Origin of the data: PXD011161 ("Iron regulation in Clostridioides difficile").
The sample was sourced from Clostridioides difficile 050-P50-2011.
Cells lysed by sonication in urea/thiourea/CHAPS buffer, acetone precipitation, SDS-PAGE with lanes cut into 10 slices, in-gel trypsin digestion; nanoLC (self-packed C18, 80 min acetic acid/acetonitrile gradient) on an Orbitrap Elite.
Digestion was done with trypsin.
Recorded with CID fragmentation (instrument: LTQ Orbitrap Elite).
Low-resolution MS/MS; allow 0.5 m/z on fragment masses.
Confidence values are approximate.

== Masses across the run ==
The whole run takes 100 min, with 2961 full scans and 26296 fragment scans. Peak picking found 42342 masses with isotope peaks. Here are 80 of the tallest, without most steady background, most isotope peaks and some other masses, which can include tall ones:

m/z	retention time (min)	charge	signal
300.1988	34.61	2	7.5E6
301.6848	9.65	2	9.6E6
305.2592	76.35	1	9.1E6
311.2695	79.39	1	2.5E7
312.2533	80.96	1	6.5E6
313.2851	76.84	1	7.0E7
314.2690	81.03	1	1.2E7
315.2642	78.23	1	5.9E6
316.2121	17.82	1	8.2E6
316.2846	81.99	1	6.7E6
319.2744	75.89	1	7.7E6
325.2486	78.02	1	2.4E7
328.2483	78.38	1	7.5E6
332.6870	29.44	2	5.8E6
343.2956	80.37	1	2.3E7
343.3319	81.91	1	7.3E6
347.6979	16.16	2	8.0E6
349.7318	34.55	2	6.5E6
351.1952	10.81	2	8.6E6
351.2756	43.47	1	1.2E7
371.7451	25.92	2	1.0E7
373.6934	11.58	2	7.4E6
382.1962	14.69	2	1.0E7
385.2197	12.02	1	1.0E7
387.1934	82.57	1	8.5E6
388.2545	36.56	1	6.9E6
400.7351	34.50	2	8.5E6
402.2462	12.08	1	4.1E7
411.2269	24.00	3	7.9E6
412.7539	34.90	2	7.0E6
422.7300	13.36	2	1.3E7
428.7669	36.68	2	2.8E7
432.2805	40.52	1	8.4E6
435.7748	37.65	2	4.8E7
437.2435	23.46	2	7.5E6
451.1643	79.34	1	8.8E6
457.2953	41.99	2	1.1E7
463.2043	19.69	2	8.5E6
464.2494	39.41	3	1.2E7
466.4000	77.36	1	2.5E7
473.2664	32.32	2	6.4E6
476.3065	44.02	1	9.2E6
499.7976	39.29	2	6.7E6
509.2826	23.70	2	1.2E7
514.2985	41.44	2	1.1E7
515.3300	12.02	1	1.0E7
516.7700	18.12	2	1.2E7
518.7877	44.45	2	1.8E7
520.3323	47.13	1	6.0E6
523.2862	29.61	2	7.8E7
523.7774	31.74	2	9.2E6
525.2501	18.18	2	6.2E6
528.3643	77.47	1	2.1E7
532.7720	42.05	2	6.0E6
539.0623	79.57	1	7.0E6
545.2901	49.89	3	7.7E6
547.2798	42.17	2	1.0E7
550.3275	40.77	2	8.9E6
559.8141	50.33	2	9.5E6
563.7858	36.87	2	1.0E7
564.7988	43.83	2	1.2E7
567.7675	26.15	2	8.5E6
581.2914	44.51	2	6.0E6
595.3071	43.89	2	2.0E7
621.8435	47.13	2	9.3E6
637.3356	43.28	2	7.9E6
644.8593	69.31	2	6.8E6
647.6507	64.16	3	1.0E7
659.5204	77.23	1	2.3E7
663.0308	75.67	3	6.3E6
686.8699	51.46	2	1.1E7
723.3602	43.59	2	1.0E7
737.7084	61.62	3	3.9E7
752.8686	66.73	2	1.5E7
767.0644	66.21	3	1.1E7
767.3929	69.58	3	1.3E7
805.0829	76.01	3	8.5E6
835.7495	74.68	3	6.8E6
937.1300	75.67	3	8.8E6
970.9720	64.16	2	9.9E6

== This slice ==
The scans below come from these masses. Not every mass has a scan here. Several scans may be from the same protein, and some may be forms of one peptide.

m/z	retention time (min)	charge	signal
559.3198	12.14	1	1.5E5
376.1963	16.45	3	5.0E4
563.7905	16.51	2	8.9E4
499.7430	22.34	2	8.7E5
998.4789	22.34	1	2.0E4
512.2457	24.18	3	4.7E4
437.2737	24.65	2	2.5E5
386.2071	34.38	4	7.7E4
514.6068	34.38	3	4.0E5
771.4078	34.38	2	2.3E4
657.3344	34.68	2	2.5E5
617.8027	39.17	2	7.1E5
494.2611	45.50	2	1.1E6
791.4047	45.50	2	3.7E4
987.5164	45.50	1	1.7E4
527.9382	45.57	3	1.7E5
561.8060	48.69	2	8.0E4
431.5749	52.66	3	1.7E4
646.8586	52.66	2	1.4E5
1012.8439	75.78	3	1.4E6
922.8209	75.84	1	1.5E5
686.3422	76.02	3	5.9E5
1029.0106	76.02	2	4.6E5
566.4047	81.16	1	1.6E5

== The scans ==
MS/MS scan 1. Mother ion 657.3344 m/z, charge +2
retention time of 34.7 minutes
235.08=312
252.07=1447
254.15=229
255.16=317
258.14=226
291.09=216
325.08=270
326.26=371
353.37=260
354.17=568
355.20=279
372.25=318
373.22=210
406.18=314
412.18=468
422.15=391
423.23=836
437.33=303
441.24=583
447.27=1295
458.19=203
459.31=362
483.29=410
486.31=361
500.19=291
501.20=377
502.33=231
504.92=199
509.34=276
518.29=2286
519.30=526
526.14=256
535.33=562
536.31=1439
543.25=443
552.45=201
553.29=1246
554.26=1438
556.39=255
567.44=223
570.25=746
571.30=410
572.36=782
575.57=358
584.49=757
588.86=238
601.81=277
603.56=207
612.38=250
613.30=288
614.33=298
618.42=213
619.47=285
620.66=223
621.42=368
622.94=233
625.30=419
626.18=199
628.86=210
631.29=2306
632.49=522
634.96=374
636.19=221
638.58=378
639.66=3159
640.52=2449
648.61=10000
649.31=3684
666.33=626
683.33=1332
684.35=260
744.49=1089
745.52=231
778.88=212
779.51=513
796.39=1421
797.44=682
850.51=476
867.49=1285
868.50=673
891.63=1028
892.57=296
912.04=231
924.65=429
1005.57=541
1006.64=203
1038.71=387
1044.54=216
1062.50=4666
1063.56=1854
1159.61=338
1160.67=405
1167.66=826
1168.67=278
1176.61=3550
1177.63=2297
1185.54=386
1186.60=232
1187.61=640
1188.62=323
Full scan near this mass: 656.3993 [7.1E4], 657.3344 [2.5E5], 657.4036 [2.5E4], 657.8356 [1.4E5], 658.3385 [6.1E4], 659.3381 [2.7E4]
Fragment assignments: 447.27: y4 | 518.29: y5 | 631.29: y6 | 744.49: y7 | 891.63: y8 | 1005.57: y9 | 1062.50: y10 | 1176.61: y11 | 252.07: b2 | 423.23: b4 | 570.25: b5 | 683.33: b6 | 796.39: b7 | 867.49: b8 | 1167.66: b11 | 258.14: y2-H2O | 372.25: y3-H2O | 501.20: y5-NH3 | 613.30: y6-H2O | 614.33: y6-NH3 | 1044.54: y10-H2O | 1159.61: y11-NH3 | 235.08: b2-NH3 | 291.09: b3-H2O | 406.18: b4-NH3 | 553.29: b5-NH3 | 666.33: b6-NH3 | 850.51: b8-NH3 | 648.61: precursor-H2O 2+ | 649.31: precursor-NH3 2+ | 519.30: y5 13C | 632.49: y6 13C | 684.35: b6 13C | 745.52: y7 13C | 797.44: b7 13C | 868.50: b8 13C | 892.57: y8 13C | 1006.64: y9 13C | 1063.56: y10 13C | 1168.67: b11 13C | 1177.63: y11 13C
Putative peptide: HNGNFILAGNEK
ID confidence: 0.99

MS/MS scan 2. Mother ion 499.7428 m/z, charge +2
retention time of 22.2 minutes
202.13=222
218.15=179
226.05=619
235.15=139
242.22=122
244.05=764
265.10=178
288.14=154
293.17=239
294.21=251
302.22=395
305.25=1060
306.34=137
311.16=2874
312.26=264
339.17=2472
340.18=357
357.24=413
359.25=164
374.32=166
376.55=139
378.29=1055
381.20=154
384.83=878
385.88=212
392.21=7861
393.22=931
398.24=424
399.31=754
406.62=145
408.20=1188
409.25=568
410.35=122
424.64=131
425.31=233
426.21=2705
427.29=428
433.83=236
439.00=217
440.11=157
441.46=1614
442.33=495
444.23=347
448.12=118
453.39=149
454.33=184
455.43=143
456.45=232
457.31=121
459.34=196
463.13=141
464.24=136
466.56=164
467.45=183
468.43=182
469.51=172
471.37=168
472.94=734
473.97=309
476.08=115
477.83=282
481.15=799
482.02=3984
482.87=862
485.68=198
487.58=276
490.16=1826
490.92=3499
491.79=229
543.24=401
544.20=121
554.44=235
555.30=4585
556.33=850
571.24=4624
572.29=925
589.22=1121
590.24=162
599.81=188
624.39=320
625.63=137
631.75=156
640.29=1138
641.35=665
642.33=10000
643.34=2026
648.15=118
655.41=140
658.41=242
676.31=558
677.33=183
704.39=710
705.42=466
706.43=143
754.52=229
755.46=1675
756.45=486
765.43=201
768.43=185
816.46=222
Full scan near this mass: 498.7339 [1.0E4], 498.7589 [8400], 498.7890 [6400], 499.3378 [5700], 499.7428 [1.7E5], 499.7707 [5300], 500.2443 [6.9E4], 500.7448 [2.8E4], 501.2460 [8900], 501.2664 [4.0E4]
Fragment assignments: 305.25: y3 | 392.21: y4 | 555.30: y5 | 642.33: y6 | 755.46: y7 | 378.29: y7 2+ | 244.05: b2 | 357.24: b3 | 444.23: b4 | 624.39: y6-H2O | 226.05: b2-H2O | 339.17: b3-H2O | 426.21: b4-H2O | 589.22: b5-H2O | 676.31: b6-H2O | 490.92: precursor-H2O 2+ | 393.22: y4 13C | 556.33: y5 13C | 643.34: y6 13C | 756.45: y7 13C
Putative peptide: ENISYSSAK
ID confidence: 0.99

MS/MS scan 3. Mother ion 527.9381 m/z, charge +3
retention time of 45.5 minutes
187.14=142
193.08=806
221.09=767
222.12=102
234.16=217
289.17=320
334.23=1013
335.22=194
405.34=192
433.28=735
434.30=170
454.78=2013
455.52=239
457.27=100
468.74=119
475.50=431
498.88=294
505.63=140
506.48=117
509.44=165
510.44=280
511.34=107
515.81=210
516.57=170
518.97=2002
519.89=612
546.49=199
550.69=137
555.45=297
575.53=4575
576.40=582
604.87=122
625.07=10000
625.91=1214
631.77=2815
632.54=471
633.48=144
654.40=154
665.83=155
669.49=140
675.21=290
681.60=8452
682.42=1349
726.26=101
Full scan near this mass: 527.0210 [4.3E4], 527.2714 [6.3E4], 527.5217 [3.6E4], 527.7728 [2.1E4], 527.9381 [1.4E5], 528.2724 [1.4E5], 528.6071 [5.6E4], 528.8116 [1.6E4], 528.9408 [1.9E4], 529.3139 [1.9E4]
Fragment assignments: 234.16: y2 | 475.50: y8 2+ | 518.97: y9 2+ | 575.53: y10 2+ | 625.07: y11 2+ | 681.60: y12 2+ | 454.78: y12 3+ | 221.09: b2 | 334.23: b3 | 433.28: b4 | 193.08: a2 | 434.30: b4 13C
Putative peptide: GYIVISDEVKEDSK
ID confidence: 0.90

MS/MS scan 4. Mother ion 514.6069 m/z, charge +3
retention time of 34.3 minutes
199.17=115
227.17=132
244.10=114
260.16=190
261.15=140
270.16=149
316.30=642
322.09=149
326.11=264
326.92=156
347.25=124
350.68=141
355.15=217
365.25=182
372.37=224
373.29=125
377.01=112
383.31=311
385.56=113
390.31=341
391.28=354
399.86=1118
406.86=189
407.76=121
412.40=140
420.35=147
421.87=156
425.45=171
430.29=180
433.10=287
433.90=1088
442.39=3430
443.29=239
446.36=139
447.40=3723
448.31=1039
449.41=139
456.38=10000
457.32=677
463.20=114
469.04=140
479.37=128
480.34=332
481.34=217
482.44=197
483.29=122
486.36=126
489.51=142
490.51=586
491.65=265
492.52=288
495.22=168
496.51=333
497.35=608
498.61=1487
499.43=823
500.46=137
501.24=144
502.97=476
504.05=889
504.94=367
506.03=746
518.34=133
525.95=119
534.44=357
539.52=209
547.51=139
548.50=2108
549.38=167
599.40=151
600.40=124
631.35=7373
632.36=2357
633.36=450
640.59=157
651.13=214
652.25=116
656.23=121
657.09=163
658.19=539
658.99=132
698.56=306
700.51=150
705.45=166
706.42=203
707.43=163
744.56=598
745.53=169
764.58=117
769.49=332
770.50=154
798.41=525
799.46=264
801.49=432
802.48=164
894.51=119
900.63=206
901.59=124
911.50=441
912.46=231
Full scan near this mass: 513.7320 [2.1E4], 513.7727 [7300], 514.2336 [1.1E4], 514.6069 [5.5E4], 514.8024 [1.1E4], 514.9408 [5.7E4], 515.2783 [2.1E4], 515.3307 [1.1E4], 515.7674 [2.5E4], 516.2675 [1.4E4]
Against scan 1, the neutral mass is about 228.14 Da heavier. Recurring here: scan 1's y6 and y7. Shifted by that mass: scan 1's b2 to 480.34 (b4 here), b5 to 798.41 (b7 here), b6 to 911.50 (b8 here).
Fragment assignments: 390.31: y3 | 631.35: y6 | 744.56: y7 | 480.34: b4 | 798.41: b7 | 399.86: b7 2+ | 911.50: b8 | 456.38: b8 2+ | 548.50: b10 2+ | 698.56: b13 2+ | 504.05: b9-H2O 2+ | 447.40: y4 or b8-H2O 2+ | 632.36: y6 13C | 745.53: y7 13C | 799.46: b7 13C | 912.46: b8 13C
Putative peptide: VKHN[Deamidated]GNFILAGNEK
ID confidence: 0.85
Competing matches: VKHNGN[Deamidated]FILAGNEK, 0.10

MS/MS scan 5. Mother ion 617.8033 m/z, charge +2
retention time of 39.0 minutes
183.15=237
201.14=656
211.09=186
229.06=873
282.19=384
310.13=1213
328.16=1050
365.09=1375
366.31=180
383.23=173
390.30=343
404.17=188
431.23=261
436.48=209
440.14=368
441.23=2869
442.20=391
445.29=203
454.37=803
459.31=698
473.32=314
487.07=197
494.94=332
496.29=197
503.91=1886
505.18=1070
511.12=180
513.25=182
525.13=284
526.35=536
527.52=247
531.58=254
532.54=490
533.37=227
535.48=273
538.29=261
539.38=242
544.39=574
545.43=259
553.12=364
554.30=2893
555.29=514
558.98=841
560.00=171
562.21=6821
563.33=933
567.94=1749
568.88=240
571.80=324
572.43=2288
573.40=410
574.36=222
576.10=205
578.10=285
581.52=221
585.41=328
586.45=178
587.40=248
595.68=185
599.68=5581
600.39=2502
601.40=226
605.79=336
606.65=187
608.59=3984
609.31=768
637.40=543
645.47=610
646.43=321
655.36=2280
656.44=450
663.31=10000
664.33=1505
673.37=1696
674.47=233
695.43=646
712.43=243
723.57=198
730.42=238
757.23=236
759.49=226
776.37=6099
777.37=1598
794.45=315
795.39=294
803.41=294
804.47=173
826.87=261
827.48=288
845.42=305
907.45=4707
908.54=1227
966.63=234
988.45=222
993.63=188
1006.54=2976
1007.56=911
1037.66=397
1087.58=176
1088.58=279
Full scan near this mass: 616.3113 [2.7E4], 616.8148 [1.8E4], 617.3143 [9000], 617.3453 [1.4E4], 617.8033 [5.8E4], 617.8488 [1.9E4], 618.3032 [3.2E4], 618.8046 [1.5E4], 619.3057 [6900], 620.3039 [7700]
Fragment assignments: 390.30: y3 | 505.18: y4 | 562.21: y5 | 663.31: y6 | 776.37: y7 | 907.45: y8 | 454.37: y8 2+ | 1006.54: y9 | 503.91: y9 2+ | 229.06: b2 | 328.16: b3 | 459.31: b4 | 572.43: b5 | 673.37: b6 | 730.42: b7 | 845.42: b8 | 988.45: y9-H2O | 1087.58: y10-H2O | 211.09: b2-H2O | 310.13: b3-H2O | 441.23: b4-H2O | 554.30: b5-H2O | 655.36: b6-H2O | 712.43: b7-H2O | 827.48: b8-H2O | 201.14: a2 | 431.23: a4 | 608.59: precursor-H2O 2+ | 442.20: b4-H2O 13C | 555.29: b5-H2O 13C | 563.33: y5 13C | 573.40: b5 13C | 656.44: b6-H2O 13C | 664.33: y6 13C | 674.47: b6 13C | 777.37: y7 13C | 908.54: y8 13C | 1007.56: y9 13C
Putative peptide: EVVMLTGDNEK
ID confidence: 0.99

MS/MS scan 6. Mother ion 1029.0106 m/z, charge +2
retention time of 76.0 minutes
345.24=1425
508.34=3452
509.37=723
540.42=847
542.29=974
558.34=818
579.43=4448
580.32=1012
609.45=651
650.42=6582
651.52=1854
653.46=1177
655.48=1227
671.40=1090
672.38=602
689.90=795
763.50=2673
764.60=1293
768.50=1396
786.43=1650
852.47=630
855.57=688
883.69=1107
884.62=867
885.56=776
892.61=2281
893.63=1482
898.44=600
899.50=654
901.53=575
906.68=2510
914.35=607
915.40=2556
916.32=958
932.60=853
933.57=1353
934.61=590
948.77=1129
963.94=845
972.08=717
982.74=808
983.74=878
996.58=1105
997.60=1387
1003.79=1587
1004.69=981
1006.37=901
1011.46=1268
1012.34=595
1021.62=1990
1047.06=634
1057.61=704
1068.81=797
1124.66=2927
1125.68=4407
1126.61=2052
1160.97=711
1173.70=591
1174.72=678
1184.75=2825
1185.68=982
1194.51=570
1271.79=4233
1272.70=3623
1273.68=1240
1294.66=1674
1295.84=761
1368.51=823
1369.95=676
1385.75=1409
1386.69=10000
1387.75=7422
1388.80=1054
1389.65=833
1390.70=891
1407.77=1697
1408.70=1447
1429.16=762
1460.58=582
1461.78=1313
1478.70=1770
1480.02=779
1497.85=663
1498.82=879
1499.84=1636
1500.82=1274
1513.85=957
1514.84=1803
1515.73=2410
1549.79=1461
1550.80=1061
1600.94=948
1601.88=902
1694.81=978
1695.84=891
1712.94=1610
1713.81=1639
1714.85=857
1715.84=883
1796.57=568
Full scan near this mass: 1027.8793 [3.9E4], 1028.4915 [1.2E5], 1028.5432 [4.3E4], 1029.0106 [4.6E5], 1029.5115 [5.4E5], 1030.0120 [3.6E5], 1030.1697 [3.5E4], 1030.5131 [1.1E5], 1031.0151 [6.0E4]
Fragment assignments: 345.24: y3 | 508.34: y4 | 579.43: y5 | 650.42: y6 | 763.50: y7 | 892.61: y8 | 1021.62: y9 | 1184.75: y10 | 1271.79: y11 | 1386.69: y12 | 1499.84: y13 | 1600.94: y14 | 558.34: b5 | 671.40: b6 | 786.43: b7 | 1294.66: b11 | 1407.77: b12 | 1478.70: b13 | 1549.79: b14 | 1712.94: b15 | 540.42: b5-H2O | 653.46: b6-H2O | 768.50: b7-H2O | 855.57: b8-H2O | 1694.81: b15-H2O | 509.37: y4 13C | 580.32: y5 13C | 651.52: y6 13C | 672.38: b6 13C | 764.60: y7 13C | 893.63: y8 13C | 1185.68: y10 13C | 1272.70: y11 13C | 1295.84: b11 13C | 1387.75: y12 13C | 1408.70: b12 13C | 1500.82: y13 13C | 1550.80: b14 13C | 1601.88: y14 13C | 1695.84: b15-H2O 13C | 1713.81: b15 13C
Putative peptide: IDLDTIDSYEEIAAYGIR
ID confidence: 0.99

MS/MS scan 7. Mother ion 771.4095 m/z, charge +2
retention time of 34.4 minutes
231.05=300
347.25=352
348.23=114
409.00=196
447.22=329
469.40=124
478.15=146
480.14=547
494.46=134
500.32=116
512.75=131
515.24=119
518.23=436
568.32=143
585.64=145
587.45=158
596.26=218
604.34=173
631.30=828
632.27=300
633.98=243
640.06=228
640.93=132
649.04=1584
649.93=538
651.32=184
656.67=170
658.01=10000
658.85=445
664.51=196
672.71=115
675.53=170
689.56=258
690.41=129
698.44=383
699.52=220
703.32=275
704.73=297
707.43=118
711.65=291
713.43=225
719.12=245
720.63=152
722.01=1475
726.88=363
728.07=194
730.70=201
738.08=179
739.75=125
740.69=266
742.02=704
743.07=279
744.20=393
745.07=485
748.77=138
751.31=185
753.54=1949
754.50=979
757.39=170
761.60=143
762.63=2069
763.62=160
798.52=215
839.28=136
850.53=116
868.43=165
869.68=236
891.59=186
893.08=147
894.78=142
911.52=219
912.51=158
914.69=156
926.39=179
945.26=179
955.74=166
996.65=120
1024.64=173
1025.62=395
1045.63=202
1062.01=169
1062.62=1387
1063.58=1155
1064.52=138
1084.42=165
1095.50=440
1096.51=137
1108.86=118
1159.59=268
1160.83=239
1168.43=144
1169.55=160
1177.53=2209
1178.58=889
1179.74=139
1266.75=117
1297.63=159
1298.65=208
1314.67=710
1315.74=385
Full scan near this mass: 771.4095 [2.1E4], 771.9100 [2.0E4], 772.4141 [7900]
Same neutral mass as scan 4, at another charge and at about the same time. The peaks in common include scan 4's b4, b7, b8 and y6.
Fragment assignments: 447.22: y4 | 518.23: y5 | 631.30: y6 | 1062.62: y10 | 1177.53: y11 | 1314.67: y12 | 658.01: y12 2+ | 722.01: y13 2+ | 480.14: b4 | 798.52: b7 | 911.52: b8 | 1095.50: b10 | 1045.63: y10-NH3 | 1159.59: y11-H2O | 649.04: y12-H2O 2+ | 347.25: b3-H2O | 762.63: precursor-H2O 2+ | 632.27: y6 13C | 912.51: b8 13C | 1063.58: y10 13C | 1096.51: b10 13C | 1178.58: y11 13C | 1315.74: y12 13C
Putative peptide: VKHN[Deamidated]GNFILAGNEK
ID confidence: 0.98

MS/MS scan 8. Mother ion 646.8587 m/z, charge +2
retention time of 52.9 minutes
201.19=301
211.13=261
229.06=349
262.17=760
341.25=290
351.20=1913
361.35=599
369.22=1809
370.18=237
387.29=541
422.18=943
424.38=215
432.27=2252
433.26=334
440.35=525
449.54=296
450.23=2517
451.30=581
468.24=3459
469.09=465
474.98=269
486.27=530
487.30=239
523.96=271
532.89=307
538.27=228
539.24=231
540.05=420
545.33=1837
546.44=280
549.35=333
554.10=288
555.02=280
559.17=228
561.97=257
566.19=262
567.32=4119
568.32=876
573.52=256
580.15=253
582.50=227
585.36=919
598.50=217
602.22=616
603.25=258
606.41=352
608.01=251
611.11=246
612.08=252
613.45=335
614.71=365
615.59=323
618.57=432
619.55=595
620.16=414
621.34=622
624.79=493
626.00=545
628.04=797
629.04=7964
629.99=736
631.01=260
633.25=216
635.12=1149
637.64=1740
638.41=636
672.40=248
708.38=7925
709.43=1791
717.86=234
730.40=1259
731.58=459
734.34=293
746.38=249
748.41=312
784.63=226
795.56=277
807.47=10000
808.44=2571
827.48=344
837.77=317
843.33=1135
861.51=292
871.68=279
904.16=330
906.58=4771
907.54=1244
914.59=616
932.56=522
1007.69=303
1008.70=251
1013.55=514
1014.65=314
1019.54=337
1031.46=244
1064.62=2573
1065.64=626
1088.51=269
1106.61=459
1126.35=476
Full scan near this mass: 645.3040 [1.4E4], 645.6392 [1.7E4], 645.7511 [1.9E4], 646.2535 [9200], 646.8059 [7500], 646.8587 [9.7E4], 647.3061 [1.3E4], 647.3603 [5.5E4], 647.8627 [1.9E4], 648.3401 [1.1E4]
Fragment assignments: 262.17: y2 | 361.35: y3 | 432.27: y4 | 545.33: y5 | 708.38: y6 | 807.47: y7 | 906.58: y8 | 1007.69: y9 | 1064.62: y10 | 229.06: b2 | 387.29: b4 | 486.27: b5 | 585.36: b6 | 748.41: b7 | 861.51: b8 | 932.56: b9 | 211.13: b2-H2O | 369.22: b4-H2O | 468.24: b5-H2O | 567.32: b6-H2O | 730.40: b7-H2O | 843.33: b8-H2O | 914.59: b9-H2O | 1013.55: b10-H2O | 201.19: a2 | 637.64: precursor-H2O 2+ | 370.18: b4-H2O 13C | 433.26: y4 13C | 469.09: b5-H2O 13C | 546.44: y5 13C | 568.32: b6-H2O 13C | 709.43: y6 13C | 731.58: b7-H2O 13C | 808.44: y7 13C | 907.54: y8 13C | 1014.65: b10-H2O 13C | 1065.64: y10 13C
Putative peptide: EVGTVVYIAVDK
ID confidence: 0.99

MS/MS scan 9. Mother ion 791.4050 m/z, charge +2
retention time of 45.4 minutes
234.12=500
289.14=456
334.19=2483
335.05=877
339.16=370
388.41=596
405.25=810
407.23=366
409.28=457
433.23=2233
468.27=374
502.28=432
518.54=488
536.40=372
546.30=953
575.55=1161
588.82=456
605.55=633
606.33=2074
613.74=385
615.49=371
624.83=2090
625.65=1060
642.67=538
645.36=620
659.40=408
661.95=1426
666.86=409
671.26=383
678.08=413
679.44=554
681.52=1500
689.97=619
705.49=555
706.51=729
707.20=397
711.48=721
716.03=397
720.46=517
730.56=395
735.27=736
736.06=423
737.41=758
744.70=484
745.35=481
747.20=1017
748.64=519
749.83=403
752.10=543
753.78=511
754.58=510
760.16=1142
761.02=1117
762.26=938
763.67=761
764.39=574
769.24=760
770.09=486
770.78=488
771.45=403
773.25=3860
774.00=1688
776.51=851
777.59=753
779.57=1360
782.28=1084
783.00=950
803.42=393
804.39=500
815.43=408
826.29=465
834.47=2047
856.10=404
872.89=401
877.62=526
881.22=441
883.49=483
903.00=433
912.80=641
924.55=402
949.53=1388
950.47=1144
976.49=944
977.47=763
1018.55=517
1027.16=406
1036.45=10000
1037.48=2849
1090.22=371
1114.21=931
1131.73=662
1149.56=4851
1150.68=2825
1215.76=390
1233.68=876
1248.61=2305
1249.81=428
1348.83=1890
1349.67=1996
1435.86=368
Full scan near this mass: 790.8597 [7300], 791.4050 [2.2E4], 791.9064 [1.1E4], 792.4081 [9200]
The same neutral mass as scan 3, in a different charge state and at about the same time. Shared peaks include that scan's b3, b4, y2, y10 2+, y11 2+ and y12 2+.
Fragment assignments: 234.12: y2 | 606.33: y5 | 705.49: y6 | 834.47: y7 | 949.53: y8 | 1036.45: y9 | 1149.56: y10 | 575.55: y10 2+ | 1248.61: y11 | 624.83: y11 2+ | 681.52: y12 2+ | 334.19: b3 | 433.23: b4 | 546.30: b5 | 976.49: b9 | 1233.68: b11 | 1018.55: y9-H2O | 405.25: a4 | 782.28: precursor-H2O 2+ | 1037.48: y9 13C | 1150.68: y10 13C | 1249.81: y11 13C
Putative peptide: GYIVISDEVKEDSK
ID confidence: 0.99

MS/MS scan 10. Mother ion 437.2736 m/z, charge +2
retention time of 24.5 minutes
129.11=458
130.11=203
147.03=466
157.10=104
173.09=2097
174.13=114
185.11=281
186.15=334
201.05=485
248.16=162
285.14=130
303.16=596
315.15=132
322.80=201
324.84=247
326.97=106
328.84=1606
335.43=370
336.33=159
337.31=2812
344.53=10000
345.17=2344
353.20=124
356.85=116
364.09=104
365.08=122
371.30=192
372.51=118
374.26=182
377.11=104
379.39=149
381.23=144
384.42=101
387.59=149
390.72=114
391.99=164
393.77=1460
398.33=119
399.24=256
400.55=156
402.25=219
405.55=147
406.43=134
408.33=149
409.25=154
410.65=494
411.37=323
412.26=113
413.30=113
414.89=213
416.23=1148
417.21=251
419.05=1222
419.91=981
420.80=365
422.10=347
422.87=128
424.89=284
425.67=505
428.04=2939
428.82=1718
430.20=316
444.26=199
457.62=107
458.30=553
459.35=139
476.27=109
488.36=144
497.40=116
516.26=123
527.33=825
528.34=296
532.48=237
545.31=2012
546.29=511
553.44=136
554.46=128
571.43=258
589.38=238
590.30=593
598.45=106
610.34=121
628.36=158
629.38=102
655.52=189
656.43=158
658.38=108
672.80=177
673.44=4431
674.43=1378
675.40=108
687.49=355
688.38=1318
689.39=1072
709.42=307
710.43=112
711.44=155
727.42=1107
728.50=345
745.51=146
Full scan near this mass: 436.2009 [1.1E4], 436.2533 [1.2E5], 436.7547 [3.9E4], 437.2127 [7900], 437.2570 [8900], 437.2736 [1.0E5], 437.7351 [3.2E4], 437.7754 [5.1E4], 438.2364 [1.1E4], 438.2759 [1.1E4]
Fragment assignments: 147.03: y1 | 303.16: y3 | 416.23: y4 | 545.31: y5 | 673.44: y6 | 337.31: y6 2+ | 393.77: y7 2+ | 201.05: b2 | 458.30: b4 | 571.43: b5 | 727.42: b7 | 129.11: y1-H2O | 399.24: y4-NH3 | 527.33: y5-H2O | 709.42: b7-H2O | 173.09: a2 | 430.20: a4 | 417.21: y4 13C | 459.35: b4 13C | 546.29: y5 13C | 674.43: y6 13C | 728.50: b7 13C
Putative peptide: SLKEIGVK
ID confidence: 0.99

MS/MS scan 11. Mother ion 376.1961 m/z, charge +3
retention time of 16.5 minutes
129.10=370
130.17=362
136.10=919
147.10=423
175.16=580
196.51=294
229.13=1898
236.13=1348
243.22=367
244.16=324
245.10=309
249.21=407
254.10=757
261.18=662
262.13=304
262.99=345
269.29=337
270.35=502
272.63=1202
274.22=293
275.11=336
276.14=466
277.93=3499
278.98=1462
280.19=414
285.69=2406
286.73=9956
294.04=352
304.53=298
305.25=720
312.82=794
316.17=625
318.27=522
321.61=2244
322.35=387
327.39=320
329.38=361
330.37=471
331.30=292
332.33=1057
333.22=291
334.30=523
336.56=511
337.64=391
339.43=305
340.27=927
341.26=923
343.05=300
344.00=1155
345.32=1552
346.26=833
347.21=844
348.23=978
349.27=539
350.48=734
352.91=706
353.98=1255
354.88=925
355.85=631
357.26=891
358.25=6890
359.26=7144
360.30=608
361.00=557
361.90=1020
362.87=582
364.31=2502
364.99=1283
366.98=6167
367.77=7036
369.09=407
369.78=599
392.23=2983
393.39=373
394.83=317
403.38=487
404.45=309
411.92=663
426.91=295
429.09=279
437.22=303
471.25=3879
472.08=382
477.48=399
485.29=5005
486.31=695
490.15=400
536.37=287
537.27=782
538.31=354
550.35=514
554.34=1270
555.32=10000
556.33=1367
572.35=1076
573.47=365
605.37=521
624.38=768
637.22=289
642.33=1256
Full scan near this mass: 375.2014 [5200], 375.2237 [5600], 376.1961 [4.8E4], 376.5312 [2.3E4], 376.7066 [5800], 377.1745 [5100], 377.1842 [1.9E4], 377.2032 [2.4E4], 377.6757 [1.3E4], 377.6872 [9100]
Relative to scan 2, the neutral mass is about 128.10 Da heavier. Shared peaks include that scan's y3, y4, y5 and y6. Moved by the same mass: that scan's b3 to 485.29 (b4 here), b4 to 572.35 (b5 here).
Fragment assignments: 147.10: y1 | 305.25: y3 | 392.23: y4 | 555.32: y5 | 642.33: y6 | 321.61: y6 2+ | 485.29: b4 | 572.35: b5 | 286.73: b5 2+ | 554.34: b5-H2O | 359.26: b6-H2O 2+ | 277.93: y5 2+ or b5-H2O 2+ | 136.10: Y immonium | 393.39: y4 13C | 486.31: b4 13C | 556.33: y5 13C | 573.47: b5 13C
Putative peptide: KENISYSSAK
ID confidence: 0.98

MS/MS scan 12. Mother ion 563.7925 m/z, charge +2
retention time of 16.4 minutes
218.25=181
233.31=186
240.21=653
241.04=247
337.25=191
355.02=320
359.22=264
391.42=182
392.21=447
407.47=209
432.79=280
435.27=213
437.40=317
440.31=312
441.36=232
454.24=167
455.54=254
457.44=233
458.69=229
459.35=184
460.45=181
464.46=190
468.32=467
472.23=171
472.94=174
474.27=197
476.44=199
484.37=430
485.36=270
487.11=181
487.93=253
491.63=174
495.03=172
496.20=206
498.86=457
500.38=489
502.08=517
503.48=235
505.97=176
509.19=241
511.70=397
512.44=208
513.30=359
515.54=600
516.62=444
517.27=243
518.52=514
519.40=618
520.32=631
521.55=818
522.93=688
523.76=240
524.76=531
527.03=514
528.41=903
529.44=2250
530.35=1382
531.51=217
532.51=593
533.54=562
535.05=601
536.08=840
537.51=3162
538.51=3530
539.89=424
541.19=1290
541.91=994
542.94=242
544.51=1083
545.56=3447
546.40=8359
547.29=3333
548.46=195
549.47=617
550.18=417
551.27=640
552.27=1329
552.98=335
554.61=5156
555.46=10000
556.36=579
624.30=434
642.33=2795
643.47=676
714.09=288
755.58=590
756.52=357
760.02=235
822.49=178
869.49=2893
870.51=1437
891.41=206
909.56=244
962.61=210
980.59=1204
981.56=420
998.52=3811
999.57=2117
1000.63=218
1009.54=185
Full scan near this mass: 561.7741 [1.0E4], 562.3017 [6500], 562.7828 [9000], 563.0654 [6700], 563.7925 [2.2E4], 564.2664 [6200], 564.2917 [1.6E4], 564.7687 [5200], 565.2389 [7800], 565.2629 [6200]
The same neutral mass as scan 11, in a different charge state and at about the same time. Shared peaks include that scan's b4, y4 and y6.
Fragment assignments: 218.25: y2 | 392.21: y4 | 642.33: y6 | 869.49: y8 | 998.52: y9 | 485.36: b4 | 822.49: b7 | 909.56: b8 | 980.59: b9 | 240.21: b2-H2O | 468.32: b4-NH3 | 891.41: b8-H2O | 554.61: precursor-H2O 2+ | 643.47: y6 13C | 870.51: y8 13C | 999.57: y9 13C
Putative peptide: KENISYSSAK
ID confidence: 0.99

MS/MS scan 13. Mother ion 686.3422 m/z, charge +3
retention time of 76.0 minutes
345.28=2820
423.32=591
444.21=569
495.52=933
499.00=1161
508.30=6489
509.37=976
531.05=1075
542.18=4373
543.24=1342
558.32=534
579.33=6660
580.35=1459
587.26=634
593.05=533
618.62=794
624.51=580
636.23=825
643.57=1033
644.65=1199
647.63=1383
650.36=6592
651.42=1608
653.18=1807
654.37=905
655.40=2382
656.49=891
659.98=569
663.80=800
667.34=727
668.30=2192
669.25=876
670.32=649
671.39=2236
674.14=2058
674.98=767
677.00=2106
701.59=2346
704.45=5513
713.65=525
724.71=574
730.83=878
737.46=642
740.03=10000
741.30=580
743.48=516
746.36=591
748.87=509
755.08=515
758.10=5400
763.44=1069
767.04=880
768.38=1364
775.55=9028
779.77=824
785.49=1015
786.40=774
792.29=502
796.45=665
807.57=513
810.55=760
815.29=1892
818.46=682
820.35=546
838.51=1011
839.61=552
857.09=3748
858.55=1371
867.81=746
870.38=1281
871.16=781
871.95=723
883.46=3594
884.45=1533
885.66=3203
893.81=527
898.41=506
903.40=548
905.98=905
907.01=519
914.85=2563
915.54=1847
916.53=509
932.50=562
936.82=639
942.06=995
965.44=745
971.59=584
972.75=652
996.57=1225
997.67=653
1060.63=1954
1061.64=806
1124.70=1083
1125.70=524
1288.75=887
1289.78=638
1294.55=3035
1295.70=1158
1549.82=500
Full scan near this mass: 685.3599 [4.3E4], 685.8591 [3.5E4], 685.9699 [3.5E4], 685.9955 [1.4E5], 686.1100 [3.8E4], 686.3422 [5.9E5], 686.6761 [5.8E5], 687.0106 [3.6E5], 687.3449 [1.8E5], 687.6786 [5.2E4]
Same neutral mass as scan 6, in a different charge state and at about the same time. The peaks in common include that scan's b7, b11, b14, y3, y4, y5, y6 and y7.
Fragment assignments: 345.28: y3 | 508.30: y4 | 579.33: y5 | 650.36: y6 | 763.44: y7 | 593.05: y10 2+ | 636.23: y11 2+ | 858.55: y15 2+ | 914.85: y16 2+ | 558.32: b5 | 671.39: b6 | 786.40: b7 | 1294.55: b11 | 704.45: b12 2+ | 740.03: b13 2+ | 1549.82: b14 | 775.55: b14 2+ | 857.09: b15 2+ | 885.66: b16 2+ | 942.06: b17 2+ | 905.98: y16-H2O 2+ | 768.38: b7-H2O | 730.83: b13-H2O 2+ | 509.37: y4 13C | 580.35: y5 13C | 651.42: y6 13C | 1295.70: b11 13C
Putative peptide: IDLDTIDSYEEIAAYGIR
ID confidence: 0.99

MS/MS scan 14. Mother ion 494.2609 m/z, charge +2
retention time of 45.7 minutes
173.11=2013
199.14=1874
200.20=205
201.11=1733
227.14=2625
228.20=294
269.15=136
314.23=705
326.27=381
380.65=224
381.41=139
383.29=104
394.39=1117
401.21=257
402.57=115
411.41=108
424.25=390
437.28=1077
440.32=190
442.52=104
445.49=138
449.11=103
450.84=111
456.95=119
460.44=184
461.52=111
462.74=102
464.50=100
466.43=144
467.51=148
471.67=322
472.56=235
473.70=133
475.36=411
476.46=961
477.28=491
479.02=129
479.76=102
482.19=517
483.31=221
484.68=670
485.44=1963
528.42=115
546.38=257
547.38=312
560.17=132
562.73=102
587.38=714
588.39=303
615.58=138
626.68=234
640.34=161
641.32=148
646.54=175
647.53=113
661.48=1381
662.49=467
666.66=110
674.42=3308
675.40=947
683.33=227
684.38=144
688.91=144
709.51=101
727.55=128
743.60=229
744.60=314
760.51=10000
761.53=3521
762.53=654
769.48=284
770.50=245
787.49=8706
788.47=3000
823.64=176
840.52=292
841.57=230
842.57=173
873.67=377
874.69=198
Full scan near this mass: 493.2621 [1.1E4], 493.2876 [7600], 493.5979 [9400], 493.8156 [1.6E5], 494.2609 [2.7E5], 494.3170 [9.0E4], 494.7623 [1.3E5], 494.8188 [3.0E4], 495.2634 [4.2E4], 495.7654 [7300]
Fragment assignments: 424.25: y3 | 587.38: y4 | 674.42: y5 | 787.49: y6 | 394.39: y6 2+ | 201.11: b2 | 314.23: b3 | 401.21: b4 | 769.48: y6-H2O | 546.38: b5-H2O | 173.11: a2 | 485.44: precursor-H2O 2+ | 588.39: y4 13C | 675.40: y5 13C | 788.47: y6 13C
Putative peptide: SILSYYNK
ID confidence: 0.99

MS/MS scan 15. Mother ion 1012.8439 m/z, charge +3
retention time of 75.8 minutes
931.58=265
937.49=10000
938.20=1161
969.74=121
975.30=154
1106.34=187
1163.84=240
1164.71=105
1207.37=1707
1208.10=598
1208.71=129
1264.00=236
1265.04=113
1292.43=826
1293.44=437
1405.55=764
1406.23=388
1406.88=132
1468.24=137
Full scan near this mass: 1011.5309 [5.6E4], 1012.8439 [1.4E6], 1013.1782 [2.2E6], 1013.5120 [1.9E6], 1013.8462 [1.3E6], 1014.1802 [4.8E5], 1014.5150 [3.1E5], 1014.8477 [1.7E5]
Fragment assignments: 1163.84: y21 2+ | 1207.37: y22 2+ | 1264.00: y23 2+ | 1292.43: y24 2+ | 1405.55: y26 2+ | 937.49: y26 3+ or b9-H2O
Putative peptide: LNPEGISDEELLEYAAIAEVNSNHPIAK
ID confidence: 0.60
Competing matches: something unlisted, 0.40

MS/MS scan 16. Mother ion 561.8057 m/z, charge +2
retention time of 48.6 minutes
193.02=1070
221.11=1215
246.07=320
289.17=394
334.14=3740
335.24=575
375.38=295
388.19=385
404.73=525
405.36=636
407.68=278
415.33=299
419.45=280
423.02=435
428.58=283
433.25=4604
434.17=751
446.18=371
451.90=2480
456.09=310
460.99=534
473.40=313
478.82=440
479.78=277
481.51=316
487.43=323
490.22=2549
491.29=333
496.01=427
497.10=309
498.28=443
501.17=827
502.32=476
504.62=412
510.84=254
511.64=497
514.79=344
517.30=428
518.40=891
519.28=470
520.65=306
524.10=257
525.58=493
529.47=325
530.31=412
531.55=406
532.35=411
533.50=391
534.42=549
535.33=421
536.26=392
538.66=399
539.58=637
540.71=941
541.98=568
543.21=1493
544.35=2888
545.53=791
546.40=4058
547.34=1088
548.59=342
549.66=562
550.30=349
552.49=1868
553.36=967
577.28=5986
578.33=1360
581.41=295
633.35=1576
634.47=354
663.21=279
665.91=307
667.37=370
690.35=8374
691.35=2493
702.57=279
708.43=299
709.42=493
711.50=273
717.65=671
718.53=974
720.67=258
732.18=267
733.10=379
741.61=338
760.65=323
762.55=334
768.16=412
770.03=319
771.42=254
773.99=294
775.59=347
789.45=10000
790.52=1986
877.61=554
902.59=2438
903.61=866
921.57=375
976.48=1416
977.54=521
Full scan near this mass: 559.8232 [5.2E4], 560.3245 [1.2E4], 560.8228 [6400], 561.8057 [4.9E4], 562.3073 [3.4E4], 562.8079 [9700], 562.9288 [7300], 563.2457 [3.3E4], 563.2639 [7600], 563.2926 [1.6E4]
Compared with scan 3, this peptide measures about 459.20 Da lighter. Recurring here: that scan's b2, b3 and b4. Shifted by that mass, divided by the ion's charge: scan 3's y12 2+ to 451.90 (y8 2+ here).
Fragment assignments: 490.22: y4 | 577.28: y5 | 690.35: y6 | 789.45: y7 | 902.59: y8 | 451.90: y8 2+ | 221.11: b2 | 334.14: b3 | 433.25: b4 | 546.40: b5 | 633.35: b6 | 976.48: b9 | 771.42: y7-H2O | 193.02: a2 | 434.17: b4 13C | 491.29: y4 13C | 547.34: b5 13C | 578.33: y5 13C | 634.47: b6 13C | 691.35: y6 13C | 790.52: y7 13C | 903.61: y8 13C | 977.54: b9 13C
Putative peptide: GYIVISDEVK
ID confidence: 0.99

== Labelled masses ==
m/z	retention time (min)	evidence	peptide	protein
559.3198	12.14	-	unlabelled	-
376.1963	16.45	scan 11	KENISYSSAK	K/Mg/Cd/Cu/Zn/Na/Ca/Na/H-transporting P-type ATPase (Q18D50)
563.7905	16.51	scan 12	KENISYSSAK	K/Mg/Cd/Cu/Zn/Na/Ca/Na/H-transporting P-type ATPase (Q18D50)
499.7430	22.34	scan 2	ENISYSSAK	K/Mg/Cd/Cu/Zn/Na/Ca/Na/H-transporting P-type ATPase (Q18D50)
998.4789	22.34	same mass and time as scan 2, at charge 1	ENISYSSAK	K/Mg/Cd/Cu/Zn/Na/Ca/Na/H-transporting P-type ATPase (Q18D50)
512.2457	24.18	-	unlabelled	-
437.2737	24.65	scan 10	SLKEIGVK	K/Mg/Cd/Cu/Zn/Na/Ca/Na/H-transporting P-type ATPase (Q18D50)
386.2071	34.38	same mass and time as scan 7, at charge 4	VKHN[Deamidated]GNFILAGNEK	K/Mg/Cd/Cu/Zn/Na/Ca/Na/H-transporting P-type ATPase (Q18D50)
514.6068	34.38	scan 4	VKHN[Deamidated]GNFILAGNEK (site uncertain)	K/Mg/Cd/Cu/Zn/Na/Ca/Na/H-transporting P-type ATPase (Q18D50)
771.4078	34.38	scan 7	VKHN[Deamidated]GNFILAGNEK	K/Mg/Cd/Cu/Zn/Na/Ca/Na/H-transporting P-type ATPase (Q18D50)
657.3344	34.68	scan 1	HNGNFILAGNEK	K/Mg/Cd/Cu/Zn/Na/Ca/Na/H-transporting P-type ATPase (Q18D50)
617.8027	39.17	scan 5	EVVMLTGDNEK	K/Mg/Cd/Cu/Zn/Na/Ca/Na/H-transporting P-type ATPase (Q18D50)
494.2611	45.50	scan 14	SILSYYNK	K/Mg/Cd/Cu/Zn/Na/Ca/Na/H-transporting P-type ATPase (Q18D50)
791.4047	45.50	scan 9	GYIVISDEVKEDSK	K/Mg/Cd/Cu/Zn/Na/Ca/Na/H-transporting P-type ATPase (Q18D50)
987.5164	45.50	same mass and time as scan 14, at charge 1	SILSYYNK	K/Mg/Cd/Cu/Zn/Na/Ca/Na/H-transporting P-type ATPase (Q18D50)
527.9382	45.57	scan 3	GYIVISDEVKEDSK	K/Mg/Cd/Cu/Zn/Na/Ca/Na/H-transporting P-type ATPase (Q18D50)
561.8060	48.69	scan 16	GYIVISDEVK	K/Mg/Cd/Cu/Zn/Na/Ca/Na/H-transporting P-type ATPase (Q18D50)
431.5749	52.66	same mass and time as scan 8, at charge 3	EVGTVVYIAVDK	K/Mg/Cd/Cu/Zn/Na/Ca/Na/H-transporting P-type ATPase (Q18D50)
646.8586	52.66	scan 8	EVGTVVYIAVDK	K/Mg/Cd/Cu/Zn/Na/Ca/Na/H-transporting P-type ATPase (Q18D50)
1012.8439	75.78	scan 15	LNPEGISDEELLEYAAIAEVNSNHPIAK (uncertain)	K/Mg/Cd/Cu/Zn/Na/Ca/Na/H-transporting P-type ATPase (Q18D50), if the peptide is right
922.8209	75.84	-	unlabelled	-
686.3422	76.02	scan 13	IDLDTIDSYEEIAAYGIR	K/Mg/Cd/Cu/Zn/Na/Ca/Na/H-transporting P-type ATPase (Q18D50)
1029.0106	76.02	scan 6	IDLDTIDSYEEIAAYGIR	K/Mg/Cd/Cu/Zn/Na/Ca/Na/H-transporting P-type ATPase (Q18D50)
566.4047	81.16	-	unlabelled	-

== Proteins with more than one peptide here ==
- Scans 1, 2, 3, 4, 5, 6, 7, 8, 9, 10, 11, 12, 13, 14 and 16: 11 peptides of K/Mg/Cd/Cu/Zn/Na/Ca/Na/H-transporting P-type ATPase (CD630_03130, Q18D50). These scans cover residues 542-549, 551-582, 586-607, 611-624 and 629-647 of its 795 residues. Scan 15 may belong here too.